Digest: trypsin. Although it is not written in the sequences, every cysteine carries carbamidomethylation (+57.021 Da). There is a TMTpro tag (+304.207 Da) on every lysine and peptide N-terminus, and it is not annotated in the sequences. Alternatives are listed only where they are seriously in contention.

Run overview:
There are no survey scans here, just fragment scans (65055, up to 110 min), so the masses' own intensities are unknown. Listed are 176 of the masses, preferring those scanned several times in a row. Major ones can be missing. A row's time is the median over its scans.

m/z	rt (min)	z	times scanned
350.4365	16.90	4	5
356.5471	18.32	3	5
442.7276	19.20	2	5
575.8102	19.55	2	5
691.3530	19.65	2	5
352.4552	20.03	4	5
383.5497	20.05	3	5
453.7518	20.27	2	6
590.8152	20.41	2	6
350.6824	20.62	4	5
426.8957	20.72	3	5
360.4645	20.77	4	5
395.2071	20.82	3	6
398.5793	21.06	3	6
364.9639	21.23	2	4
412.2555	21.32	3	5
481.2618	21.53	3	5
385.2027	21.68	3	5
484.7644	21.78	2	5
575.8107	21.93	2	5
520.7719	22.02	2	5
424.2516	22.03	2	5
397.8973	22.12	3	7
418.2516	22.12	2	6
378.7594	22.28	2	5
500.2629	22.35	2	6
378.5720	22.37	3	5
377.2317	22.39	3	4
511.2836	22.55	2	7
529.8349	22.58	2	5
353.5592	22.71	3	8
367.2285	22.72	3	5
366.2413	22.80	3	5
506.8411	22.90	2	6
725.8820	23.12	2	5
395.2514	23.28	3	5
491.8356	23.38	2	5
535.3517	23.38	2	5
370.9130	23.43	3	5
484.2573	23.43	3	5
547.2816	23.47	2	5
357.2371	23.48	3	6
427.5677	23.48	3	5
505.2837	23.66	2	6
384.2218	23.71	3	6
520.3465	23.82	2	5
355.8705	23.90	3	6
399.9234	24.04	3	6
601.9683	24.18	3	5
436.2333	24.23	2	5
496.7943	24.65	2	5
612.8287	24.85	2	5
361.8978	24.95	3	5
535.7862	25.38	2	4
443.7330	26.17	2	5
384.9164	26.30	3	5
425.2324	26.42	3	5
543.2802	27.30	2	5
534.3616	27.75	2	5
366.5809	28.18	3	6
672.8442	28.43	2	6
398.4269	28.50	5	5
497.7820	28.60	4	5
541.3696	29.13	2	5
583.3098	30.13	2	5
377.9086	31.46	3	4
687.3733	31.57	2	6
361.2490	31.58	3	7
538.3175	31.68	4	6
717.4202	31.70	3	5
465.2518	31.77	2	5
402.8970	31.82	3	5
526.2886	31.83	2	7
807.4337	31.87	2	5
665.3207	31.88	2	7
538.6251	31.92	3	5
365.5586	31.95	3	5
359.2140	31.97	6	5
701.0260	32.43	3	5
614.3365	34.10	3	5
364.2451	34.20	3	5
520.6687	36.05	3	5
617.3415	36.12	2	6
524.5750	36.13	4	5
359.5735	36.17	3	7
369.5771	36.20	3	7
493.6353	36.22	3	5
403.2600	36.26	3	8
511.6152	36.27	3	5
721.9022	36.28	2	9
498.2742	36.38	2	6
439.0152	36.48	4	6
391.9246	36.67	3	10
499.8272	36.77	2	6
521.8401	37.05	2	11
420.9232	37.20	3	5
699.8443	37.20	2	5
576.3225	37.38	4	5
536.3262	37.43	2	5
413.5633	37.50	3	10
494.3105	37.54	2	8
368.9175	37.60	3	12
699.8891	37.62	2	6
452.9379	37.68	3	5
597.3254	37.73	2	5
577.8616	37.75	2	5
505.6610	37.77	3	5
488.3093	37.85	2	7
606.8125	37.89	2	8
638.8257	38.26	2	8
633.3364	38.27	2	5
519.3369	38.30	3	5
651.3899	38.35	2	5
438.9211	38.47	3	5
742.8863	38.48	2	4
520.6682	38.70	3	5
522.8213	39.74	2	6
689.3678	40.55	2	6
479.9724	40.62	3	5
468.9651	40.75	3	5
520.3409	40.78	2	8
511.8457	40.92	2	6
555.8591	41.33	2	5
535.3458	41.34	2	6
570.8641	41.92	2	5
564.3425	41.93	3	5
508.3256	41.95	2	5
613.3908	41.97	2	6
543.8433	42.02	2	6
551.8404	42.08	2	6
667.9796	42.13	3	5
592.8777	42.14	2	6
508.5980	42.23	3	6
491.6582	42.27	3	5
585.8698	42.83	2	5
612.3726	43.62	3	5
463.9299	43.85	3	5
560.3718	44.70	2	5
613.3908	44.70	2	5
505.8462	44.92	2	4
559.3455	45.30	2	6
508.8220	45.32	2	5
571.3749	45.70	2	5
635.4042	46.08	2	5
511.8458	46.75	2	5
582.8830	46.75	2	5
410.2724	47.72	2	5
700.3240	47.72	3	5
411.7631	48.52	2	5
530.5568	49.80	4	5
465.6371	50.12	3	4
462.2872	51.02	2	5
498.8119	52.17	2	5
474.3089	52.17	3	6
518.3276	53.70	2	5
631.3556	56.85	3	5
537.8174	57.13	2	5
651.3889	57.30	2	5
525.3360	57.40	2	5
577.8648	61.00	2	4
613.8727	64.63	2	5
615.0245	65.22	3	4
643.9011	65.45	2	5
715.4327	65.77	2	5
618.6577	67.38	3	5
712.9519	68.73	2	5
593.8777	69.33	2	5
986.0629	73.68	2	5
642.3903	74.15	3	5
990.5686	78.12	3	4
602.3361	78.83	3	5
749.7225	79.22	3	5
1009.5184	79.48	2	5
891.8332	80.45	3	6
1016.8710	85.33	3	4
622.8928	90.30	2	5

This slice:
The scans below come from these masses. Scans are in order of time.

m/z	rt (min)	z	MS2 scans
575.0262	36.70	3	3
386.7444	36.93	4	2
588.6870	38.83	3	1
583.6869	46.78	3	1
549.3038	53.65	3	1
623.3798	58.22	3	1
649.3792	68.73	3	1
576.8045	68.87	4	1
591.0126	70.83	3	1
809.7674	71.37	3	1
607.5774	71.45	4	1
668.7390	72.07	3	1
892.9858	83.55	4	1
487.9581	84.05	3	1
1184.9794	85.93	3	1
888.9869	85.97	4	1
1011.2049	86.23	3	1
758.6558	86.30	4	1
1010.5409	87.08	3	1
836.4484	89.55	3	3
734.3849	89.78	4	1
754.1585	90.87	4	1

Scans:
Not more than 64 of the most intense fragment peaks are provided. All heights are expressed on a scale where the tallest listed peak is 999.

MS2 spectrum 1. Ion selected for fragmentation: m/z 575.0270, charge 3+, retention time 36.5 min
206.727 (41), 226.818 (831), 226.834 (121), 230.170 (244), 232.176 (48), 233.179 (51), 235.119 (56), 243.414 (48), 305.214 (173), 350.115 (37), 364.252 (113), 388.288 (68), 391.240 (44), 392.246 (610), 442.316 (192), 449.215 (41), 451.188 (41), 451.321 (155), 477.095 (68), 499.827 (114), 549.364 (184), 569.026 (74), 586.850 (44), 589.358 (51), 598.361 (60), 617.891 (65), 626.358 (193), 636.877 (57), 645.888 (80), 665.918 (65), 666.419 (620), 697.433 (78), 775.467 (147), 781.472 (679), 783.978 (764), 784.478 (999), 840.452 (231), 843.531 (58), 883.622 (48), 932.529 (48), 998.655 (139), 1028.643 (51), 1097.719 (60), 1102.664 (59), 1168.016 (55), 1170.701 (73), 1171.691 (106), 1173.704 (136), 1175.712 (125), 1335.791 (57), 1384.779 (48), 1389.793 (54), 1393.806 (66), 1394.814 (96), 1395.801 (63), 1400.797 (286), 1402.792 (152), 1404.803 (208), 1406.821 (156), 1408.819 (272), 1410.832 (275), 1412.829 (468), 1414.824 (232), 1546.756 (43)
Best match: SPHVDKK, probability 0.99
What each peak is:
- 305.21: intact tag
- 364.25: a1
- 392.25: b1
- 442.32: y2++
- 449.22: internal PHVD
- 451.32: y1
- 499.83: y3++
- 549.36: y4++
- 569.03: precursor-H2O+++
- 598.36: a3
- 617.89: y5++
- 626.36: b3
- 636.88: b6++
- 666.42: y6++
- 840.45: b5
- 883.62: y2
- 998.66: y3
- 1097.72: y4

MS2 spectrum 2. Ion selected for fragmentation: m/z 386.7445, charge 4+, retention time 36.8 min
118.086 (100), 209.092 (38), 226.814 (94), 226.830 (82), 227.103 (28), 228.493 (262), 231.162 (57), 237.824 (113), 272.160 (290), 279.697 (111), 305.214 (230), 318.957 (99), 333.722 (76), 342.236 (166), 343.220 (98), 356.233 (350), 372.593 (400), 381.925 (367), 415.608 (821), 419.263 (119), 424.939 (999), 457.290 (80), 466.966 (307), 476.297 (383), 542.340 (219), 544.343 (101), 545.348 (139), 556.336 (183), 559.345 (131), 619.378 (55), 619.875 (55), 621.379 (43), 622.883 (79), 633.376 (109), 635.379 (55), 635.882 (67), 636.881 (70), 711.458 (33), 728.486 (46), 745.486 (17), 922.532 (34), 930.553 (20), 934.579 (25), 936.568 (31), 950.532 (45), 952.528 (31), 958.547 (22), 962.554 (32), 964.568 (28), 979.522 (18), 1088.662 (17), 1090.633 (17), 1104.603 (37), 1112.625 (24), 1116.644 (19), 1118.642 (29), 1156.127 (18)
Best match: RLHKEPGV, probability 0.90
What each peak is:
- 118.09: y1
- 231.16: b1++
- 237.82: b3+++
- 272.16: y3
- 305.21: intact tag
- 356.23: b3++
- 381.93: b4+++
- 424.94: b5+++
- 457.29: b6+++
- 476.30: b7+++
- 711.46: b3

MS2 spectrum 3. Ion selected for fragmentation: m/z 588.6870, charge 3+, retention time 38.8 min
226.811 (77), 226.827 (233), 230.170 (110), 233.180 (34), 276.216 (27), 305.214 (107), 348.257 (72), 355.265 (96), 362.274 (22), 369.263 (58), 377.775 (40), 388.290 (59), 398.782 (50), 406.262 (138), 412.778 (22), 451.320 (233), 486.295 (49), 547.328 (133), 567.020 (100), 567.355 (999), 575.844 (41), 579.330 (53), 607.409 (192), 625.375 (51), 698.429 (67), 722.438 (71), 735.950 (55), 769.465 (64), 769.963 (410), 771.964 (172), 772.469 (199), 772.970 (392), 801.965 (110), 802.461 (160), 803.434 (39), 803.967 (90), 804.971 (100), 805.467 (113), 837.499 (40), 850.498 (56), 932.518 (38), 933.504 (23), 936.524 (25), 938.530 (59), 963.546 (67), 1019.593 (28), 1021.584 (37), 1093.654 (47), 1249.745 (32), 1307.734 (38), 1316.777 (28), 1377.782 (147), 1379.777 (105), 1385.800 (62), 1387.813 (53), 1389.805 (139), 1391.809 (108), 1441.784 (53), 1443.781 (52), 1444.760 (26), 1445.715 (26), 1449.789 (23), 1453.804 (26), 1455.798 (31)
Best match: KSM[+15.9949]ADGVK, probability 0.90
What each peak is:
- 305.21: intact tag
- 369.26: b1++
- 412.78: b2++
- 451.32: y1
- 486.30: b3++
- 567.36: precursor-CH4SO+++
- 579.33: b5++
- 607.41: y3
- 722.44: y4
- 963.55: y7-CH4SO
- 1093.65: b5-CH4SO
- 1249.75: b7-CH4SO

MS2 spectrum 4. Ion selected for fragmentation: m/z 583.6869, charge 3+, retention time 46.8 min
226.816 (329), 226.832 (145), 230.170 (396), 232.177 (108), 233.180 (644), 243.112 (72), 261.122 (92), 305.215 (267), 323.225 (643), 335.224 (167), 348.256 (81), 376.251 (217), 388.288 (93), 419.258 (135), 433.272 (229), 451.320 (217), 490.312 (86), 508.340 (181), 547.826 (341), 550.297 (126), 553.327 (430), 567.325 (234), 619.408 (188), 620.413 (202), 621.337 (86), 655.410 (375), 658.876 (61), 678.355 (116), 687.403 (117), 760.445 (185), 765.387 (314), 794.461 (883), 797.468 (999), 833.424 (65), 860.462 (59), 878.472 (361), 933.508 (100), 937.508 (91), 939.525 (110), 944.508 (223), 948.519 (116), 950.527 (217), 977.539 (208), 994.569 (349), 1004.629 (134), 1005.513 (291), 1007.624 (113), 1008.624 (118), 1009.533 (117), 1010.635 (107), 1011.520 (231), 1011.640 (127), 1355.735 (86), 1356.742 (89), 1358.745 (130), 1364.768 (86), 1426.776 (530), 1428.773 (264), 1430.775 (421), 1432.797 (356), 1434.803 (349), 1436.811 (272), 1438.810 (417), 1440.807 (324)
Best match: AGNKDFGK, probability 0.90
What each peak is:
- 305.22: intact tag
- 348.26: a1
- 376.25: b1
- 433.27: b2
- 451.32: y1
- 490.31: b4++
- 508.34: y2
- 547.83: b5++
- 655.41: y3
- 687.40: y7++

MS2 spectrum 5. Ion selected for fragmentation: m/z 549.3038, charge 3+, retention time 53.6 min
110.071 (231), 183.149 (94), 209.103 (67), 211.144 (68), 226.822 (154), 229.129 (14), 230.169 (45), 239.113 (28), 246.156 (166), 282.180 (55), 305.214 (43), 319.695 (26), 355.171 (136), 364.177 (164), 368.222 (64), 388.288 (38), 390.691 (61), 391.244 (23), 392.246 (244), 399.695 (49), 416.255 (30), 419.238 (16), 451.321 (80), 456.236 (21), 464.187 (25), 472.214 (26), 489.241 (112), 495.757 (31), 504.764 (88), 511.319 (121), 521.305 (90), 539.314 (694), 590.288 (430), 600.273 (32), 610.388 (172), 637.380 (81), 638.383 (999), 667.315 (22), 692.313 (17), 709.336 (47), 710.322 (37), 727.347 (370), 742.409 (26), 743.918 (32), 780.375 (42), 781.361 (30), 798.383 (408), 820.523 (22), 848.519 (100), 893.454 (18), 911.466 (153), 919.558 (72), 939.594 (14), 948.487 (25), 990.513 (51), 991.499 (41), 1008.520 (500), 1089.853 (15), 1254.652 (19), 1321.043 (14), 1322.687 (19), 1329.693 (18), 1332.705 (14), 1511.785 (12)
Best match: SFVPLAHTNEAR, probability 0.99
What each peak is:
- 110.07: immonium H
- 183.15: internal PL-CO
- 209.10: internal AH
- 211.14: internal PL
- 229.13: y2-NH3
- 239.11: internal HT
- 246.16: y2
- 282.18: internal PLA
- 305.21: intact tag
- 355.17: y6-H2O++
- 364.18: y6++
- 390.69: y7-H2O++
- 392.25: b1
- 399.70: y7++
- 419.24: internal PLAH
- 456.24: y8++
- 472.21: y4-NH3
- 489.24: y4
- 495.76: y9-H2O++
- 504.76: y9++
- 511.32: a2
- 521.31: b2-H2O
- 539.31: b2
- 590.29: y5
- 610.39: a3
- 638.38: b3
- 709.34: y6-H2O
- 710.32: y6-NH3
- 727.35: y6
- 780.38: y7-H2O
- 781.36: y7-NH3
- 798.38: y7
- 820.52: a5
- 848.52: b5
- 893.45: y8-H2O
- 911.47: y8
- 919.56: b6
- 990.51: y9-H2O
- 991.50: y9-NH3
- 1008.52: y9
- 1254.65: y11

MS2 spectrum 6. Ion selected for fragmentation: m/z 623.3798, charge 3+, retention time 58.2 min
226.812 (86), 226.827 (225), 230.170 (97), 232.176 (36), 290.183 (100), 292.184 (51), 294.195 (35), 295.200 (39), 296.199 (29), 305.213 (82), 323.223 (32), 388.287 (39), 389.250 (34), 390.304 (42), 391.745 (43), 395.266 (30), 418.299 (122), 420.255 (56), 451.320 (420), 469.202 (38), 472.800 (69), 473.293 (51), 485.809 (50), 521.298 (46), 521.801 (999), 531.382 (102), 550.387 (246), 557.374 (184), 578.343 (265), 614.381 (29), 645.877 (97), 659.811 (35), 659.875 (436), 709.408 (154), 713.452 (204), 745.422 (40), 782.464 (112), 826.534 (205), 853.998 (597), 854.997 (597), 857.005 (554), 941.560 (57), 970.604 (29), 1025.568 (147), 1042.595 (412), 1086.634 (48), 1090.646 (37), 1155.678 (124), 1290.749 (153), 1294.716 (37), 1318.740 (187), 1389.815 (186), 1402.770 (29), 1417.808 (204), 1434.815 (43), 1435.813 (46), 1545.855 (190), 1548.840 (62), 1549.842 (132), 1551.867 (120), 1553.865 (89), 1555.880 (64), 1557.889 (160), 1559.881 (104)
Best match: LRPQGADIYVK, probability 0.99
What each peak is:
- 305.21: intact tag
- 390.30: a1
- 391.75: b4-NH3++
- 418.30: b1
- 420.26: b5-NH3++
- 451.32: y1
- 469.20: internal PQGAD
- 521.80: b7++
- 550.39: y2
- 557.37: b2-NH3
- 578.34: b8++
- 659.88: b9++
- 709.41: b10++
- 713.45: y3
- 826.53: y4
- 941.56: y5
- 1025.57: b7-NH3
- 1042.60: b7
- 1155.68: b8
- 1290.75: a9
- 1318.74: b9
- 1389.82: a10
- 1417.81: b10

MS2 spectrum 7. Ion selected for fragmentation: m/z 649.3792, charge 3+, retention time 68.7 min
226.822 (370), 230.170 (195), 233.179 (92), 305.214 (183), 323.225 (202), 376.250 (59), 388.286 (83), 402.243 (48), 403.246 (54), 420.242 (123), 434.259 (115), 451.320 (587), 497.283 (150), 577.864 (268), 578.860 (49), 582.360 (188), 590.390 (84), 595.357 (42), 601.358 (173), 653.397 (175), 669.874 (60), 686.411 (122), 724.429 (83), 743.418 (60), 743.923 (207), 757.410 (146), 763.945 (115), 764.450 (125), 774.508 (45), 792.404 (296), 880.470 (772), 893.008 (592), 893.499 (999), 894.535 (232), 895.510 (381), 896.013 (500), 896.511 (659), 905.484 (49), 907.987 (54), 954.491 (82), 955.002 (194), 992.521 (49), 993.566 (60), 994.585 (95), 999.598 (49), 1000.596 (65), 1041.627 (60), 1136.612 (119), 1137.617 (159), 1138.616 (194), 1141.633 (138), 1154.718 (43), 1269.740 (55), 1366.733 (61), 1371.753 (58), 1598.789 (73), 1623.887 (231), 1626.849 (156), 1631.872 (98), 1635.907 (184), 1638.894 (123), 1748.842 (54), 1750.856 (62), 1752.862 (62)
Best match: DSGLDISYALRK, probability 0.99
What each peak is:
- 305.21: intact tag
- 420.24: b1
- 451.32: y1
- 577.86: y7++
- 590.39: y2-NH3
- 763.95: y11++
- 764.45: y11++ M+1
- 774.51: y4-NH3
- 792.40: b5
- 905.48: b6
- 992.52: b7
- 1041.63: y6
- 1154.72: y7
- 1269.74: y8

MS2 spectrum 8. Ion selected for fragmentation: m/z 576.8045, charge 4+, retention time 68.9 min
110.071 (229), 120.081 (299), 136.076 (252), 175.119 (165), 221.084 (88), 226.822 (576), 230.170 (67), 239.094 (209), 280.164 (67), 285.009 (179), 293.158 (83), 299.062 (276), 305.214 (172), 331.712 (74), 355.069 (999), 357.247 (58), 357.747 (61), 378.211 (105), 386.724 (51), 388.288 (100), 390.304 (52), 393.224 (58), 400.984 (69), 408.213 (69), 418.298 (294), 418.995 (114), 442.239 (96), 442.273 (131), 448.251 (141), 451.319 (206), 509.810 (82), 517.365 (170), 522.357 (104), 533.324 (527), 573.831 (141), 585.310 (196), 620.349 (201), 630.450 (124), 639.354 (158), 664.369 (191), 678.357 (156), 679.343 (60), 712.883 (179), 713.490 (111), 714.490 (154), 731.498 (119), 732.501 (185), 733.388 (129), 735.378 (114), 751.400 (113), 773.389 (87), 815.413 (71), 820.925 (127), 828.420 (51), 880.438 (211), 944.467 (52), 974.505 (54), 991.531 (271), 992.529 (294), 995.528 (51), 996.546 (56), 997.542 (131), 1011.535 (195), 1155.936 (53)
Best match: IDMSEFMEKHSVSR, probability 0.99
What each peak is:
- 110.07: immonium H
- 120.08: immonium F
- 175.12: y1
- 293.16: y5++
- 305.21: intact tag
- 390.30: a1
- 418.30: b1
- 448.25: y4
- 533.32: b2
- 573.83: y7++
- 585.31: y5
- 639.35: y8++
- 664.37: b3
- 712.88: y9++
- 733.39: b4-H2O
- 751.40: b4
- 820.93: y11++
- 880.44: b5
Likely interfering peptide: HQQGQPLSLPVHVADAFR/4 at m/z 576.82, with y3 393.22, y6 678.36, y7 815.41, y9 1011.54

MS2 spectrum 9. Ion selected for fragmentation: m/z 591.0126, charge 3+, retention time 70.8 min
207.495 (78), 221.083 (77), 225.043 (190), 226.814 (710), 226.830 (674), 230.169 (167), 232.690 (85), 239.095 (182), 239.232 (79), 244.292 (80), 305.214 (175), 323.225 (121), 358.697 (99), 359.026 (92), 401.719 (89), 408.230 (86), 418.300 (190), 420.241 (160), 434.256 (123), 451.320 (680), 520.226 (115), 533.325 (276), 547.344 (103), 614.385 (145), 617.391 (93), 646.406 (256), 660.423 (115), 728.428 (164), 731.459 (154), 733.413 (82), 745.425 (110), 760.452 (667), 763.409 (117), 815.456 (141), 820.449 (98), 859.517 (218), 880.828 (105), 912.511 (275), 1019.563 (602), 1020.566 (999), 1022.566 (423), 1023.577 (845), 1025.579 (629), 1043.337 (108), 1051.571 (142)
Best match: DLLNVPSNYK, probability 0.99
What each peak is:
- 305.21: intact tag
- 408.23: y4++
- 420.24: b1
- 451.32: y1
- 533.33: b2
- 614.39: y2
- 646.41: b3
- 728.43: y3
- 760.45: b4
- 815.46: y4
- 859.52: b5
- 912.51: y5

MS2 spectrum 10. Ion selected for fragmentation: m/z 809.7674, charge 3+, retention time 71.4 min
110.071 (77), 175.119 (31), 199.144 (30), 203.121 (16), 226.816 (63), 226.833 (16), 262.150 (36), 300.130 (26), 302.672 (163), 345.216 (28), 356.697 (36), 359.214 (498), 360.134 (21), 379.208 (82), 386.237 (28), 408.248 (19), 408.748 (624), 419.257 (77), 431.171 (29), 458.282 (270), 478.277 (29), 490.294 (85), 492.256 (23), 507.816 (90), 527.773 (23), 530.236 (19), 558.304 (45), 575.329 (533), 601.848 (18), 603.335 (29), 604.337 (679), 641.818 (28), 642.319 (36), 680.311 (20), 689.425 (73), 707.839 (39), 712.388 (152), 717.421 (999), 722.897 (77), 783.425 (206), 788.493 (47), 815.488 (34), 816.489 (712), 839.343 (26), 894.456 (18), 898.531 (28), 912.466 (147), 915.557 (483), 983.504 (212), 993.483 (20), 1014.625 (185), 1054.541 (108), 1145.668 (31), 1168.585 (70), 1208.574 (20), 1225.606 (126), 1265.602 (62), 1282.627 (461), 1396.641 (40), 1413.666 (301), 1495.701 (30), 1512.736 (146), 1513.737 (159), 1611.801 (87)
Best match: NANLVVVMGGNAAEAHPVGFR, probability 0.99
What each peak is:
- 110.07: immonium H
- 175.12: y1
- 199.14: internal VV
- 300.13: internal GGNA
- 356.70: y6++
- 360.13: internal MGGN
- 379.21: y3
- 419.26: b1
- 478.28: y4
- 490.29: b2
- 492.26: y9++
- 527.77: y10++
- 558.30: y5-NH3
- 575.33: y5
- 604.34: b3
- 641.82: y13++
- 642.32: y13++ M+1
- 689.43: a4
- 712.39: y6
- 717.42: b4
- 783.43: y7
- 788.49: a5
- 816.49: b5
- 894.46: y8-H2O
- 898.53: b6-NH3
- 912.47: y8
- 915.56: b6
- 983.50: y9
- 1014.63: b7
- 1054.54: y10
- 1145.67: b8
- 1168.59: y11
- 1208.57: y12-NH3
- 1225.61: y12
- 1265.60: y13-NH3
- 1282.63: y13
- 1396.64: y14-NH3
- 1413.67: y14
- 1495.70: y15-NH3
- 1512.74: y15
- 1513.74: y15 M+1
- 1611.80: y16

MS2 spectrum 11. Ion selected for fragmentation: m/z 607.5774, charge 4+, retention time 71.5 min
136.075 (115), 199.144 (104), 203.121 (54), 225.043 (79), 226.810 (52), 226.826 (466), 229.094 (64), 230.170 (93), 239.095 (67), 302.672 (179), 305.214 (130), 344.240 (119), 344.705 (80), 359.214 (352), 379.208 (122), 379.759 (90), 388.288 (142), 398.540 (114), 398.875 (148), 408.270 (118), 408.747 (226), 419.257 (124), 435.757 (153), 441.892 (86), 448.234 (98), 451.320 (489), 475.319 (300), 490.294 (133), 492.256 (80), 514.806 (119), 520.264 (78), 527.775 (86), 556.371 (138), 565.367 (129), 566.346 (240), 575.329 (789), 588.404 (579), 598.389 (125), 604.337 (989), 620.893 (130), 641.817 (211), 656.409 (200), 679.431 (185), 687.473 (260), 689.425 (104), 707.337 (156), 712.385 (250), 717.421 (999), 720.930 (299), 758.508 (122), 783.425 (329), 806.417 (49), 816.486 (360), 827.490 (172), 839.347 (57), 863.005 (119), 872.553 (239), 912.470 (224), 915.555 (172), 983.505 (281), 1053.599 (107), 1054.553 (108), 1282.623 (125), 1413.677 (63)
The same neutral mass as scan 10, in a different charge state and at about the same time. Shared peaks include that scan's y7, y8, y9, y9++, y10++, y13, y13++ and y14.
Best match: NANLVVVMGGNAAEAHPVGFR, probability 0.99
What each peak is:
- 199.14: internal VV
- 229.09: internal GGN
- 305.21: intact tag
- 379.21: y3
- 419.26: b1
- 490.29: b2
- 492.26: y9++
- 527.78: y10++
- 575.33: y5
- 604.34: b3
- 641.82: y13++
- 689.43: a4
- 707.34: y14++
- 712.39: y6
- 717.42: b4
- 783.43: y7
- 816.49: b5
- 912.47: y8
- 915.56: b6
- 983.51: y9
- 1282.62: y13
- 1413.68: y14

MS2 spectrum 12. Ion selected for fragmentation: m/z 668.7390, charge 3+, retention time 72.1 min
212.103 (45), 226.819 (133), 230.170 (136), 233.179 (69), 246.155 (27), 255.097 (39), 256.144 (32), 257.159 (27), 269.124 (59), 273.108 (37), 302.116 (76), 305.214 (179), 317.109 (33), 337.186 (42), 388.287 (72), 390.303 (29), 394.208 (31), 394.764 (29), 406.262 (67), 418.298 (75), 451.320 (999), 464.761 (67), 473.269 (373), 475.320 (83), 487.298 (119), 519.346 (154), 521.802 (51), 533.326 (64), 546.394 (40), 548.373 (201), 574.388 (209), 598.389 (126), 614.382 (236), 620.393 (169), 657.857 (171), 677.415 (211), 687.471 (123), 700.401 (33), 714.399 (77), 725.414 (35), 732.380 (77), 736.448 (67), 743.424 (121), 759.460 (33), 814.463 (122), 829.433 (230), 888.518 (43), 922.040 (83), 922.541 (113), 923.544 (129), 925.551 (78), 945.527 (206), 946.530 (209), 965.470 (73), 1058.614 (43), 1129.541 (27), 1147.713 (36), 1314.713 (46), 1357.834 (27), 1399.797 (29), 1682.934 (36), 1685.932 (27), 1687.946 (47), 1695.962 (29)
Best match: LDNPILKDVNVR, probability 0.90
What each peak is:
- 257.16: y2-NH3
- 305.21: intact tag
- 390.30: a1
- 418.30: b1
- 487.30: y4
- 533.33: b2
- 736.45: y10++
- 759.46: b8++
- 1147.71: y7
- 1357.83: y9
Likely interfering peptide: TITGPNGLMAEYK/3 at m/z 668.38, with y1 451.32, b2 519.35, y2 614.38, b3 620.39, b4 677.42, y3 743.42, y4 814.46, b7 945.53, b8 1058.61

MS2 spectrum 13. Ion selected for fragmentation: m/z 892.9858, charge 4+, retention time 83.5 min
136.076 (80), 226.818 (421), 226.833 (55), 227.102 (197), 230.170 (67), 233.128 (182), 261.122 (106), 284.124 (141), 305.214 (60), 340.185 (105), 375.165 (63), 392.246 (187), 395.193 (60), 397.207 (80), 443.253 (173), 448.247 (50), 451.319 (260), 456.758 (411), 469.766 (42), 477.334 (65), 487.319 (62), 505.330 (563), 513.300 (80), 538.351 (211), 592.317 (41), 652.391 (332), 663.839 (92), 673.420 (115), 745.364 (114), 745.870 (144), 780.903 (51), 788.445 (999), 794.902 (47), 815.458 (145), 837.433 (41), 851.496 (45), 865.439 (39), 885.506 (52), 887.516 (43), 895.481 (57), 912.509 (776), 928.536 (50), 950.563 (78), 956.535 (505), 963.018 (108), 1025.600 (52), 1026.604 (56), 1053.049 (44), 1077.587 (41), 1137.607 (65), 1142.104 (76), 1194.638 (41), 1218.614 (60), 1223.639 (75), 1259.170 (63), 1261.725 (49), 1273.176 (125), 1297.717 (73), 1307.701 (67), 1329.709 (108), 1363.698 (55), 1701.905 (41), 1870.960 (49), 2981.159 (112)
Best match: SIPADPAPELGLDTSRPIM[+15.9949]YVLPYNSK, probability 0.99
What each peak is:
- 136.08: immonium Y
- 227.10: internal PE
- 233.13: internal PY-CO
- 261.12: internal PY
- 284.12: internal PAD
- 305.21: intact tag
- 340.19: internal PEL
- 375.17: internal PYN
- 392.25: b1
- 395.19: internal PAPE
- 397.21: internal IPAD
- 448.25: y5-NH3++
- 451.32: y1
- 456.76: y5++
- 477.33: a2
- 487.32: b2-H2O
- 505.33: b2
- 513.30: y6++
- 538.35: y2
- 652.39: y3
- 673.42: b4
- 788.45: b5
- 815.46: y4
- 885.51: b6
- 895.48: y21+++
- 912.51: y5
- 928.54: a7
- 956.54: b7
- 963.02: b16++
- 1025.60: y6
- 1026.60: y6 M+1
- 1137.61: y17++

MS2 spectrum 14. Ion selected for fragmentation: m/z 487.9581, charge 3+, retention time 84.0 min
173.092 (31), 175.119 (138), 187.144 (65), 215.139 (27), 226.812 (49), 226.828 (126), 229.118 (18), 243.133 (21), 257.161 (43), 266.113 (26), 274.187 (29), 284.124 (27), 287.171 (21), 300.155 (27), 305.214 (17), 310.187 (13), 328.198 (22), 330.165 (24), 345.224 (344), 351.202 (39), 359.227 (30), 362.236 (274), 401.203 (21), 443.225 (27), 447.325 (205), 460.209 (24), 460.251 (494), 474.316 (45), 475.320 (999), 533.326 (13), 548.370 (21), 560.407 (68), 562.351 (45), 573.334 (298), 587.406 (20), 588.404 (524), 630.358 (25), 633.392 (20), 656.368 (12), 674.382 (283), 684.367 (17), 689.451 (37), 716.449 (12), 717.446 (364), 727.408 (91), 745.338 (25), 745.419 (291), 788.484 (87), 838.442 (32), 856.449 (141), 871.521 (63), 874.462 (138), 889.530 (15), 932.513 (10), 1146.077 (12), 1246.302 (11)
Best match: GLIEATLDAVR, probability 0.99
What each peak is:
- 173.09: internal AT
- 175.12: y1
- 187.14: internal TL-CO
- 215.14: internal TL
- 229.12: internal LD
- 243.13: internal IE
- 257.16: y2-NH3
- 274.19: y2
- 287.17: y5++
- 300.16: internal LDA
- 305.21: intact tag
- 328.20: y3-NH3
- 330.17: internal TLD
- 345.22: y3
- 362.24: b1
- 401.20: internal ATLD
- 443.23: y4-NH3
- 447.33: a2
- 460.25: y4
- 475.32: b2
- 560.41: a3
- 573.33: y5
- 588.40: b3
- 656.37: y6-H2O
- 674.38: y6
- 689.45: a4
- 717.45: b4
- 727.41: y7-H2O
- 745.42: y7
- 788.48: b5
- 856.45: y8-H2O
- 871.52: b6-H2O
- 874.46: y8
- 889.53: b6

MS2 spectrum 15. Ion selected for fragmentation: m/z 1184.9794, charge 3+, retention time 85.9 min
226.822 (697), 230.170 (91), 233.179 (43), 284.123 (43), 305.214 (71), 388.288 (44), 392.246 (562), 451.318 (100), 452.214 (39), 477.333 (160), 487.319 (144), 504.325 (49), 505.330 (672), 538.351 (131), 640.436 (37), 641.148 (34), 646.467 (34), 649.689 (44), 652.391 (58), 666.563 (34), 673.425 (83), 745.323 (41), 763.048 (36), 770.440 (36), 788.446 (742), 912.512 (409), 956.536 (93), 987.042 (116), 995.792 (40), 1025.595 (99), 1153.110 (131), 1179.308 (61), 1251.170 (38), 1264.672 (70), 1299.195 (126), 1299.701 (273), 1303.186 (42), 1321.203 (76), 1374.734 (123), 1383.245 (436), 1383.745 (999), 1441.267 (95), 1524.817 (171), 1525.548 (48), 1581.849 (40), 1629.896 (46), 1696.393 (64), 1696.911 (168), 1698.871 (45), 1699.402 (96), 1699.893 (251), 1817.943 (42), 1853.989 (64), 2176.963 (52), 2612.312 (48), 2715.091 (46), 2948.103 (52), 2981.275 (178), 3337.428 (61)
Compared with scan 13, this peptide measures about 16.00 Da lighter. Shared peaks include that scan's b4, b5, b7, y1, y2, y3, y5 and y6.
Best match: SIPADPAPELGLDTSRPIMYVLPYNSK, probability 0.90
What each peak is:
- 284.12: internal PAD
- 305.21: intact tag
- 392.25: b1
- 451.32: y1
- 452.21: internal PADPA
- 477.33: a2
- 487.32: b2-H2O
- 505.33: b2
- 538.35: y2
- 652.39: y3
- 673.43: b4
- 770.44: b5-H2O
- 788.45: b5
- 912.51: y5
- 956.54: b7
- 987.04: y14++
- 1025.60: y6
- 1179.31: precursor-NH3+++
- 1264.67: b21++
- 1299.20: y20++
- 1299.70: y20++ M+1
- 1321.20: b22++
- 1374.73: y22-NH3++
- 1383.25: y22++
- 1383.75: y22++ M+1
- 1524.82: y25++

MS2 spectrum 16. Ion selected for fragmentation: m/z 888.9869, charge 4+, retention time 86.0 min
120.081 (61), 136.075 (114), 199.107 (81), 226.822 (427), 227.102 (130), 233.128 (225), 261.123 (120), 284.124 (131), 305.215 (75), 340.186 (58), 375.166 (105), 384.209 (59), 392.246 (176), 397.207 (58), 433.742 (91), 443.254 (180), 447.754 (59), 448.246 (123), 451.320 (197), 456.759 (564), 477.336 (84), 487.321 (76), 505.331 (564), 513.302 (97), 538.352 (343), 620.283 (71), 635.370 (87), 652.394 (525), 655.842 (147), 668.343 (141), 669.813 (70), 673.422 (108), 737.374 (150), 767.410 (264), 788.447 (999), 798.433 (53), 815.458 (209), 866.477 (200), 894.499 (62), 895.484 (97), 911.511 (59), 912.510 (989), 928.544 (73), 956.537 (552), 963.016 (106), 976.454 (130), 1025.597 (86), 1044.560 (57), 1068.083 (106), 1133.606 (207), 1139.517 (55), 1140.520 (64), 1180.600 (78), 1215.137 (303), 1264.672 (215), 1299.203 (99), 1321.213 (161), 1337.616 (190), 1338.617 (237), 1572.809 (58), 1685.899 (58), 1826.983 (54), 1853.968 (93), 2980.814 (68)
Same neutral mass as scan 15, in a different charge state and at about the same time. The peaks in common include that scan's b21++, b22++, y1, y2, y3, y5, y6 and y20++.
Best match: SIPADPAPELGLDTSRPIMYVLPYNSK, probability 0.99
What each peak is:
- 136.08: immonium Y
- 199.11: internal PE-CO
- 227.10: internal PE
- 233.13: internal PY-CO
- 261.12: internal PY
- 284.12: internal PAD
- 305.22: intact tag
- 340.19: internal PEL
- 375.17: internal PYN
- 392.25: b1
- 397.21: internal IPAD
- 447.75: y5-H2O++
- 448.25: y5-NH3++
- 451.32: y1
- 456.76: y5++
- 477.34: a2
- 487.32: b2-H2O
- 505.33: b2
- 513.30: y6++
- 538.35: y2
- 635.37: y3-NH3
- 652.39: y3
- 673.42: b4
- 788.45: b5
- 798.43: y4-NH3
- 815.46: y4
- 866.48: y20+++
- 894.50: y5-H2O
- 895.48: y5-NH3
- 912.51: y5
- 928.54: a7
- 956.54: b7
- 963.02: b16++
- 1025.60: y6
- 1044.56: y15++
- 1068.08: b18++
- 1133.61: b19++
- 1215.14: b20++
- 1264.67: b21++
- 1299.20: y20++
- 1321.21: b22++

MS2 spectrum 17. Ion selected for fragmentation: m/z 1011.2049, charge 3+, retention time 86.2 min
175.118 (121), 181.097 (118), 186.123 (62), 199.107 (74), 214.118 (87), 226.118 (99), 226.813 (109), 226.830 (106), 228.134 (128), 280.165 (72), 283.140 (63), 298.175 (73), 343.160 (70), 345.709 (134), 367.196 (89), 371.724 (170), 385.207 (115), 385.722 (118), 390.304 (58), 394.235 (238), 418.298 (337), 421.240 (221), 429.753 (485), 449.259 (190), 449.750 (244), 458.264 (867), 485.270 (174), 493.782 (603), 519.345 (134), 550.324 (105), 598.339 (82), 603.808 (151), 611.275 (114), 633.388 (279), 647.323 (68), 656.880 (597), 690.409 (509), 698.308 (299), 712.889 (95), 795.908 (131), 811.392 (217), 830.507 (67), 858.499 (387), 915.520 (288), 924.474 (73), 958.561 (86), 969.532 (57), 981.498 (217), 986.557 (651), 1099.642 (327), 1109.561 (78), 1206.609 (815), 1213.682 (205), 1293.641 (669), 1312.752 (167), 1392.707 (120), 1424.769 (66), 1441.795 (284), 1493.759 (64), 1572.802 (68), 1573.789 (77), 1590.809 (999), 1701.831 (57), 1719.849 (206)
Best match: ITNGPAGALNVEPTVSPQGLLSFSSDR, probability 0.99
What each peak is:
- 175.12: y1
- 181.10: internal PT-H2O
- 186.12: internal NV-CO
- 199.11: internal PT
- 214.12: internal NV
- 226.12: internal PQ
- 228.13: internal LN
- 280.17: internal PTV-H2O
- 283.14: internal PQG
- 298.18: internal PTV
- 343.16: internal NVE
- 385.21: internal PTVS
- 390.30: a1
- 418.30: b1
- 519.35: b2
- 603.81: y11++
- 611.28: y5
- 633.39: b3
- 647.32: y12++
- 690.41: b4
- 698.31: y6
- 795.91: y15++
- 811.39: y7
- 830.51: a6
- 858.50: b6
- 915.52: b7
- 924.47: y8
- 958.56: a8
- 969.53: b8-NH3
- 981.50: y9
- 986.56: b8
- 1099.64: b9
- 1109.56: y10
- 1206.61: y11
- 1213.68: b10
- 1293.64: y12
- 1312.75: b11
- 1392.71: y13
- 1424.77: b12-NH3
- 1441.80: b12
- 1493.76: y14
- 1572.80: y15-H2O
- 1573.79: y15-NH3
- 1590.81: y15
- 1701.83: y16-H2O
- 1719.85: y16

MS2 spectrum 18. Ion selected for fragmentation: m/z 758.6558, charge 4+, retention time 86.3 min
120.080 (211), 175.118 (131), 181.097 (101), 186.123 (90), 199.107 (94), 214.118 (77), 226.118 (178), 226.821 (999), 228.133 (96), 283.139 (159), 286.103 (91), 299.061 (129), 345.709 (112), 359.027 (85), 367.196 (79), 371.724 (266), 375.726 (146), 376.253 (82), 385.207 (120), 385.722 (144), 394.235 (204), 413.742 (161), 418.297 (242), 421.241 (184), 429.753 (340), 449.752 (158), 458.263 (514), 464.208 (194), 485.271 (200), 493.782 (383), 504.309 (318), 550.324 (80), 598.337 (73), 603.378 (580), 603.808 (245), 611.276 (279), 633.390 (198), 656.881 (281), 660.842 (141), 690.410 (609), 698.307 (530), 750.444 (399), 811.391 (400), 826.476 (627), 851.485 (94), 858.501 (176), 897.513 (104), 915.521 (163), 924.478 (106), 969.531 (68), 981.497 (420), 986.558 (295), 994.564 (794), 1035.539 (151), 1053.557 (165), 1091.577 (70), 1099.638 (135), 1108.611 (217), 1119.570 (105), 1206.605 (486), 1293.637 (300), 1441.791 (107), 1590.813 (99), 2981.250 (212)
The same neutral mass as scan 17, at another charge and at about the same time. Shared peaks include scan 17's y6, y7, y8, y9, y11, y11++, y12 and y15.
Best match: ITNGPAGALNVEPTVSPQGLLSFSSDR, probability 0.99
What each peak is:
- 120.08: immonium F
- 175.12: y1
- 226.12: internal GPA
- 283.14: internal PQG
- 385.21: internal PTVS
- 418.30: b1
- 464.21: y4
- 603.81: y11++
- 611.28: y5
- 633.39: b3
- 690.41: b4
- 698.31: y6
- 811.39: y7
- 858.50: b6
- 897.51: b7-H2O
- 915.52: b7
- 924.48: y8
- 969.53: b8-NH3
- 981.50: y9
- 986.56: b8
- 1099.64: b9
- 1206.61: y11
- 1293.64: y12
- 1441.79: b12
- 1590.81: y15
Likely interfering peptide: AQVFTDSLNPAPLEALAGR/3 at m/z 758.75, with b2 504.31, b3 603.38, b4 750.44, y8 826.48, y10 994.56, b7 1053.56, y11 1108.61

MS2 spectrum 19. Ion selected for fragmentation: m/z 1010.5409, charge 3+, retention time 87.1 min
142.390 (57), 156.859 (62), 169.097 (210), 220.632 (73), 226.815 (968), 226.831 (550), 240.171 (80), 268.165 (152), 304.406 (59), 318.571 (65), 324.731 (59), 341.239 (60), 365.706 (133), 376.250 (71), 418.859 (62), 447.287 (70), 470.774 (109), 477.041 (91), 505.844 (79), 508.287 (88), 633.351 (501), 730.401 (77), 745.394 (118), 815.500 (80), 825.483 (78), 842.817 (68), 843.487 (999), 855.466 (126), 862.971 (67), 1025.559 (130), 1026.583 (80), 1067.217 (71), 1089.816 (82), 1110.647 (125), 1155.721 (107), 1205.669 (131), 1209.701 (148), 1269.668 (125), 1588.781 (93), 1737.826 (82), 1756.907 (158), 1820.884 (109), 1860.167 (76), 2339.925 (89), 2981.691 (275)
Best match: AAGEPLPAVVPAGPDNPM[+15.9949]GLYALYIGR, probability 0.90
What each peak is:
- 268.17: internal PAV
- 376.25: b1
- 447.29: b2
- 508.29: y4
- 633.35: b4
- 730.40: b5
- 825.48: b6-H2O
- 843.49: b6
- 855.47: y7
- 1025.56: y9
- 1110.65: b9
- 1205.67: y11-CH4SO
- 1209.70: b10
- 1269.67: y11
- 1820.88: y17

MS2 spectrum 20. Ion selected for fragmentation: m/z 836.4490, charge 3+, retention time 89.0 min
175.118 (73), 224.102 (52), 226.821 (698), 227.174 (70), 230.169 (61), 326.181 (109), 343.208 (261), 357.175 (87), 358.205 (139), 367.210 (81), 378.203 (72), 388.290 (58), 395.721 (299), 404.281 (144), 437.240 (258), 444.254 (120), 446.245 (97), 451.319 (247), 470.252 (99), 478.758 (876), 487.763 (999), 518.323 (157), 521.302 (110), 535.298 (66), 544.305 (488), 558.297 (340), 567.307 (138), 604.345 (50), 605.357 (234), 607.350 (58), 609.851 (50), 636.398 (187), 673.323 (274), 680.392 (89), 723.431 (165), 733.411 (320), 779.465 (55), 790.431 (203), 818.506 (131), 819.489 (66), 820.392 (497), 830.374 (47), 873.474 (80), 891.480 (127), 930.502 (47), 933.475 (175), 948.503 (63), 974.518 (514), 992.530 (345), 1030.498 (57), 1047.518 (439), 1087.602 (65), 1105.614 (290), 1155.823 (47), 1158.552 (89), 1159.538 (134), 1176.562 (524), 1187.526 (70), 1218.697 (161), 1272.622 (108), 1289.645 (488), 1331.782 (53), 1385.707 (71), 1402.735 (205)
Best match: VGGSQGTTILIENLFDNTPAR, probability 0.99
What each peak is:
- 175.12: y1
- 227.17: internal IL
- 326.18: y3-NH3
- 343.21: y3
- 357.18: internal IEN
- 404.28: b1
- 444.25: y4
- 518.32: b3
- 558.30: y5
- 605.36: b4
- 673.32: y6
- 733.41: b5
- 790.43: b6
- 820.39: y7
- 873.47: b7-H2O
- 891.48: b7
- 933.48: y8
- 974.52: b8-H2O
- 992.53: b8
- 1030.50: y9-NH3
- 1047.52: y9
- 1087.60: b9-H2O
- 1105.61: b9
- 1158.55: y10-H2O
- 1159.54: y10-NH3
- 1176.56: y10
- 1218.70: b10
- 1272.62: y11-NH3
- 1289.65: y11
- 1331.78: b11
- 1385.71: y12-NH3
- 1402.74: y12

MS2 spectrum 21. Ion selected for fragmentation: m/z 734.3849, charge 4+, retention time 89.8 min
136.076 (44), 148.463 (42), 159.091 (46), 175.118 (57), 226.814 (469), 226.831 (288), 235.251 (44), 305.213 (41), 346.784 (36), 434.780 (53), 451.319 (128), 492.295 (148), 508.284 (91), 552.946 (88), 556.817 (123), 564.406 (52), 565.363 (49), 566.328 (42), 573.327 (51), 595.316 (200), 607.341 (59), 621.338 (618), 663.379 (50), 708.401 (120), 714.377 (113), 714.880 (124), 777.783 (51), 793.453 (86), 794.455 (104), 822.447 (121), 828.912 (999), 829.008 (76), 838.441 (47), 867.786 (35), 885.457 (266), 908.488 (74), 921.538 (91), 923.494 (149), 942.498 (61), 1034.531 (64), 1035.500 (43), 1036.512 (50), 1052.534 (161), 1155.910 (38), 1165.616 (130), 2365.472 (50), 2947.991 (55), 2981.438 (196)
Best match: MKDEEWNDIIETNLSSVFR, probability 0.99
What each peak is:
- 159.09: immonium W
- 175.12: y1
- 305.21: intact tag
- 434.78: b2++
- 492.30: b3++
- 508.28: y4
- 556.82: b4++
- 595.32: y5
- 621.34: b5++
- 708.40: y6
- 714.38: b6++
- 714.88: b6++ M+1
- 822.45: y7
- 828.91: b8++
- 885.46: b9++
- 923.49: y8
- 1034.53: y9-H2O
- 1035.50: y9-NH3
- 1036.51: y9-NH3 M+1
- 1052.53: y9
- 1165.62: y10

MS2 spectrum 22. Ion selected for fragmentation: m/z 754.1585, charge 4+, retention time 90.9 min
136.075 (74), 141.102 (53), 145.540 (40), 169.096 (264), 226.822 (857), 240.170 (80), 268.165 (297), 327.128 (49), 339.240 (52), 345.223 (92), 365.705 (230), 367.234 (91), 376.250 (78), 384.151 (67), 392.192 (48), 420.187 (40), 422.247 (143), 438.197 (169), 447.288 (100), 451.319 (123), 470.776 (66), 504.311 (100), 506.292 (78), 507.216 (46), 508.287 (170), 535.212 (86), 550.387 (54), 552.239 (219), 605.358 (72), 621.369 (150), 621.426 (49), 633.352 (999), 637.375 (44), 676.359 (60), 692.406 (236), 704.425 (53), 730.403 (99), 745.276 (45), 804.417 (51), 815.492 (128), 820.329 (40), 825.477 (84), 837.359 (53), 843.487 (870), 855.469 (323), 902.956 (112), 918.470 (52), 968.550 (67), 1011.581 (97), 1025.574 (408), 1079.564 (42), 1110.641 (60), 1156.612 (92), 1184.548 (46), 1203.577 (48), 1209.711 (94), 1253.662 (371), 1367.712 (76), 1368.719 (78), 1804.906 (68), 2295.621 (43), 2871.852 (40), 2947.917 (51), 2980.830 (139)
Relative to scan 19, this peptide measures about 16.00 Da lighter. The peaks in common include scan 19's b4, b5, b6, b9, b10, y4, y7 and y9. Shifted by that mass: scan 19's y11 to 1253.66, y17 to 1804.91.
Best match: AAGEPLPAVVPAGPDNPMGLYALYIGR, probability 0.99
What each peak is:
- 136.08: immonium Y
- 141.10: internal PA-CO
- 169.10: internal PA
- 268.17: internal PAV
- 327.13: internal PDN
- 345.22: y3
- 367.23: internal PAVV
- 376.25: b1
- 384.15: internal GPDN
- 438.20: internal PAGPD
- 447.29: b2
- 504.31: b3
- 508.29: y4
- 552.24: internal PAGPDN
- 605.36: a4
- 621.37: y5
- 633.35: b4
- 692.41: y6
- 730.40: b5
- 815.49: a6
- 825.48: b6-H2O
- 843.49: b6
- 855.47: y7
- 902.96: y17++
- 968.55: y8
- 1011.58: b8
- 1025.57: y9
- 1110.64: b9
- 1156.61: y10
- 1209.71: b10
- 1253.66: y11
- 1367.71: y12
- 1368.72: y12 M+1
- 1804.91: y17

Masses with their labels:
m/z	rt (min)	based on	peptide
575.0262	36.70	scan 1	SPHVDKK
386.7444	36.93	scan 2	RLHKEPGV
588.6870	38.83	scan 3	KSM[+15.9949]ADGVK
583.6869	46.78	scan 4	AGNKDFGK
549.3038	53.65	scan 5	SFVPLAHTNEAR
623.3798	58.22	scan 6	LRPQGADIYVK
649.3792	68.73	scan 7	DSGLDISYALRK
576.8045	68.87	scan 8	IDMSEFMEKHSVSR
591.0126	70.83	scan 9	DLLNVPSNYK
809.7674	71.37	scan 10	NANLVVVMGGNAAEAHPVGFR
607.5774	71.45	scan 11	NANLVVVMGGNAAEAHPVGFR
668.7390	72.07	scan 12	LDNPILKDVNVR
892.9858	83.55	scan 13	SIPADPAPELGLDTSRPIM[+15.9949]YVLPYNSK
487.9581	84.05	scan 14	GLIEATLDAVR
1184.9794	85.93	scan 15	SIPADPAPELGLDTSRPIMYVLPYNSK
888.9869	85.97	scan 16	SIPADPAPELGLDTSRPIMYVLPYNSK
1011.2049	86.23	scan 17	ITNGPAGALNVEPTVSPQGLLSFSSDR
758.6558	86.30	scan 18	ITNGPAGALNVEPTVSPQGLLSFSSDR
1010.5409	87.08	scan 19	AAGEPLPAVVPAGPDNPM[+15.9949]GLYALYIGR
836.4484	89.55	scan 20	VGGSQGTTILIENLFDNTPAR
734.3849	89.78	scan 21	MKDEEWNDIIETNLSSVFR
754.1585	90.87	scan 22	AAGEPLPAVVPAGPDNPMGLYALYIGR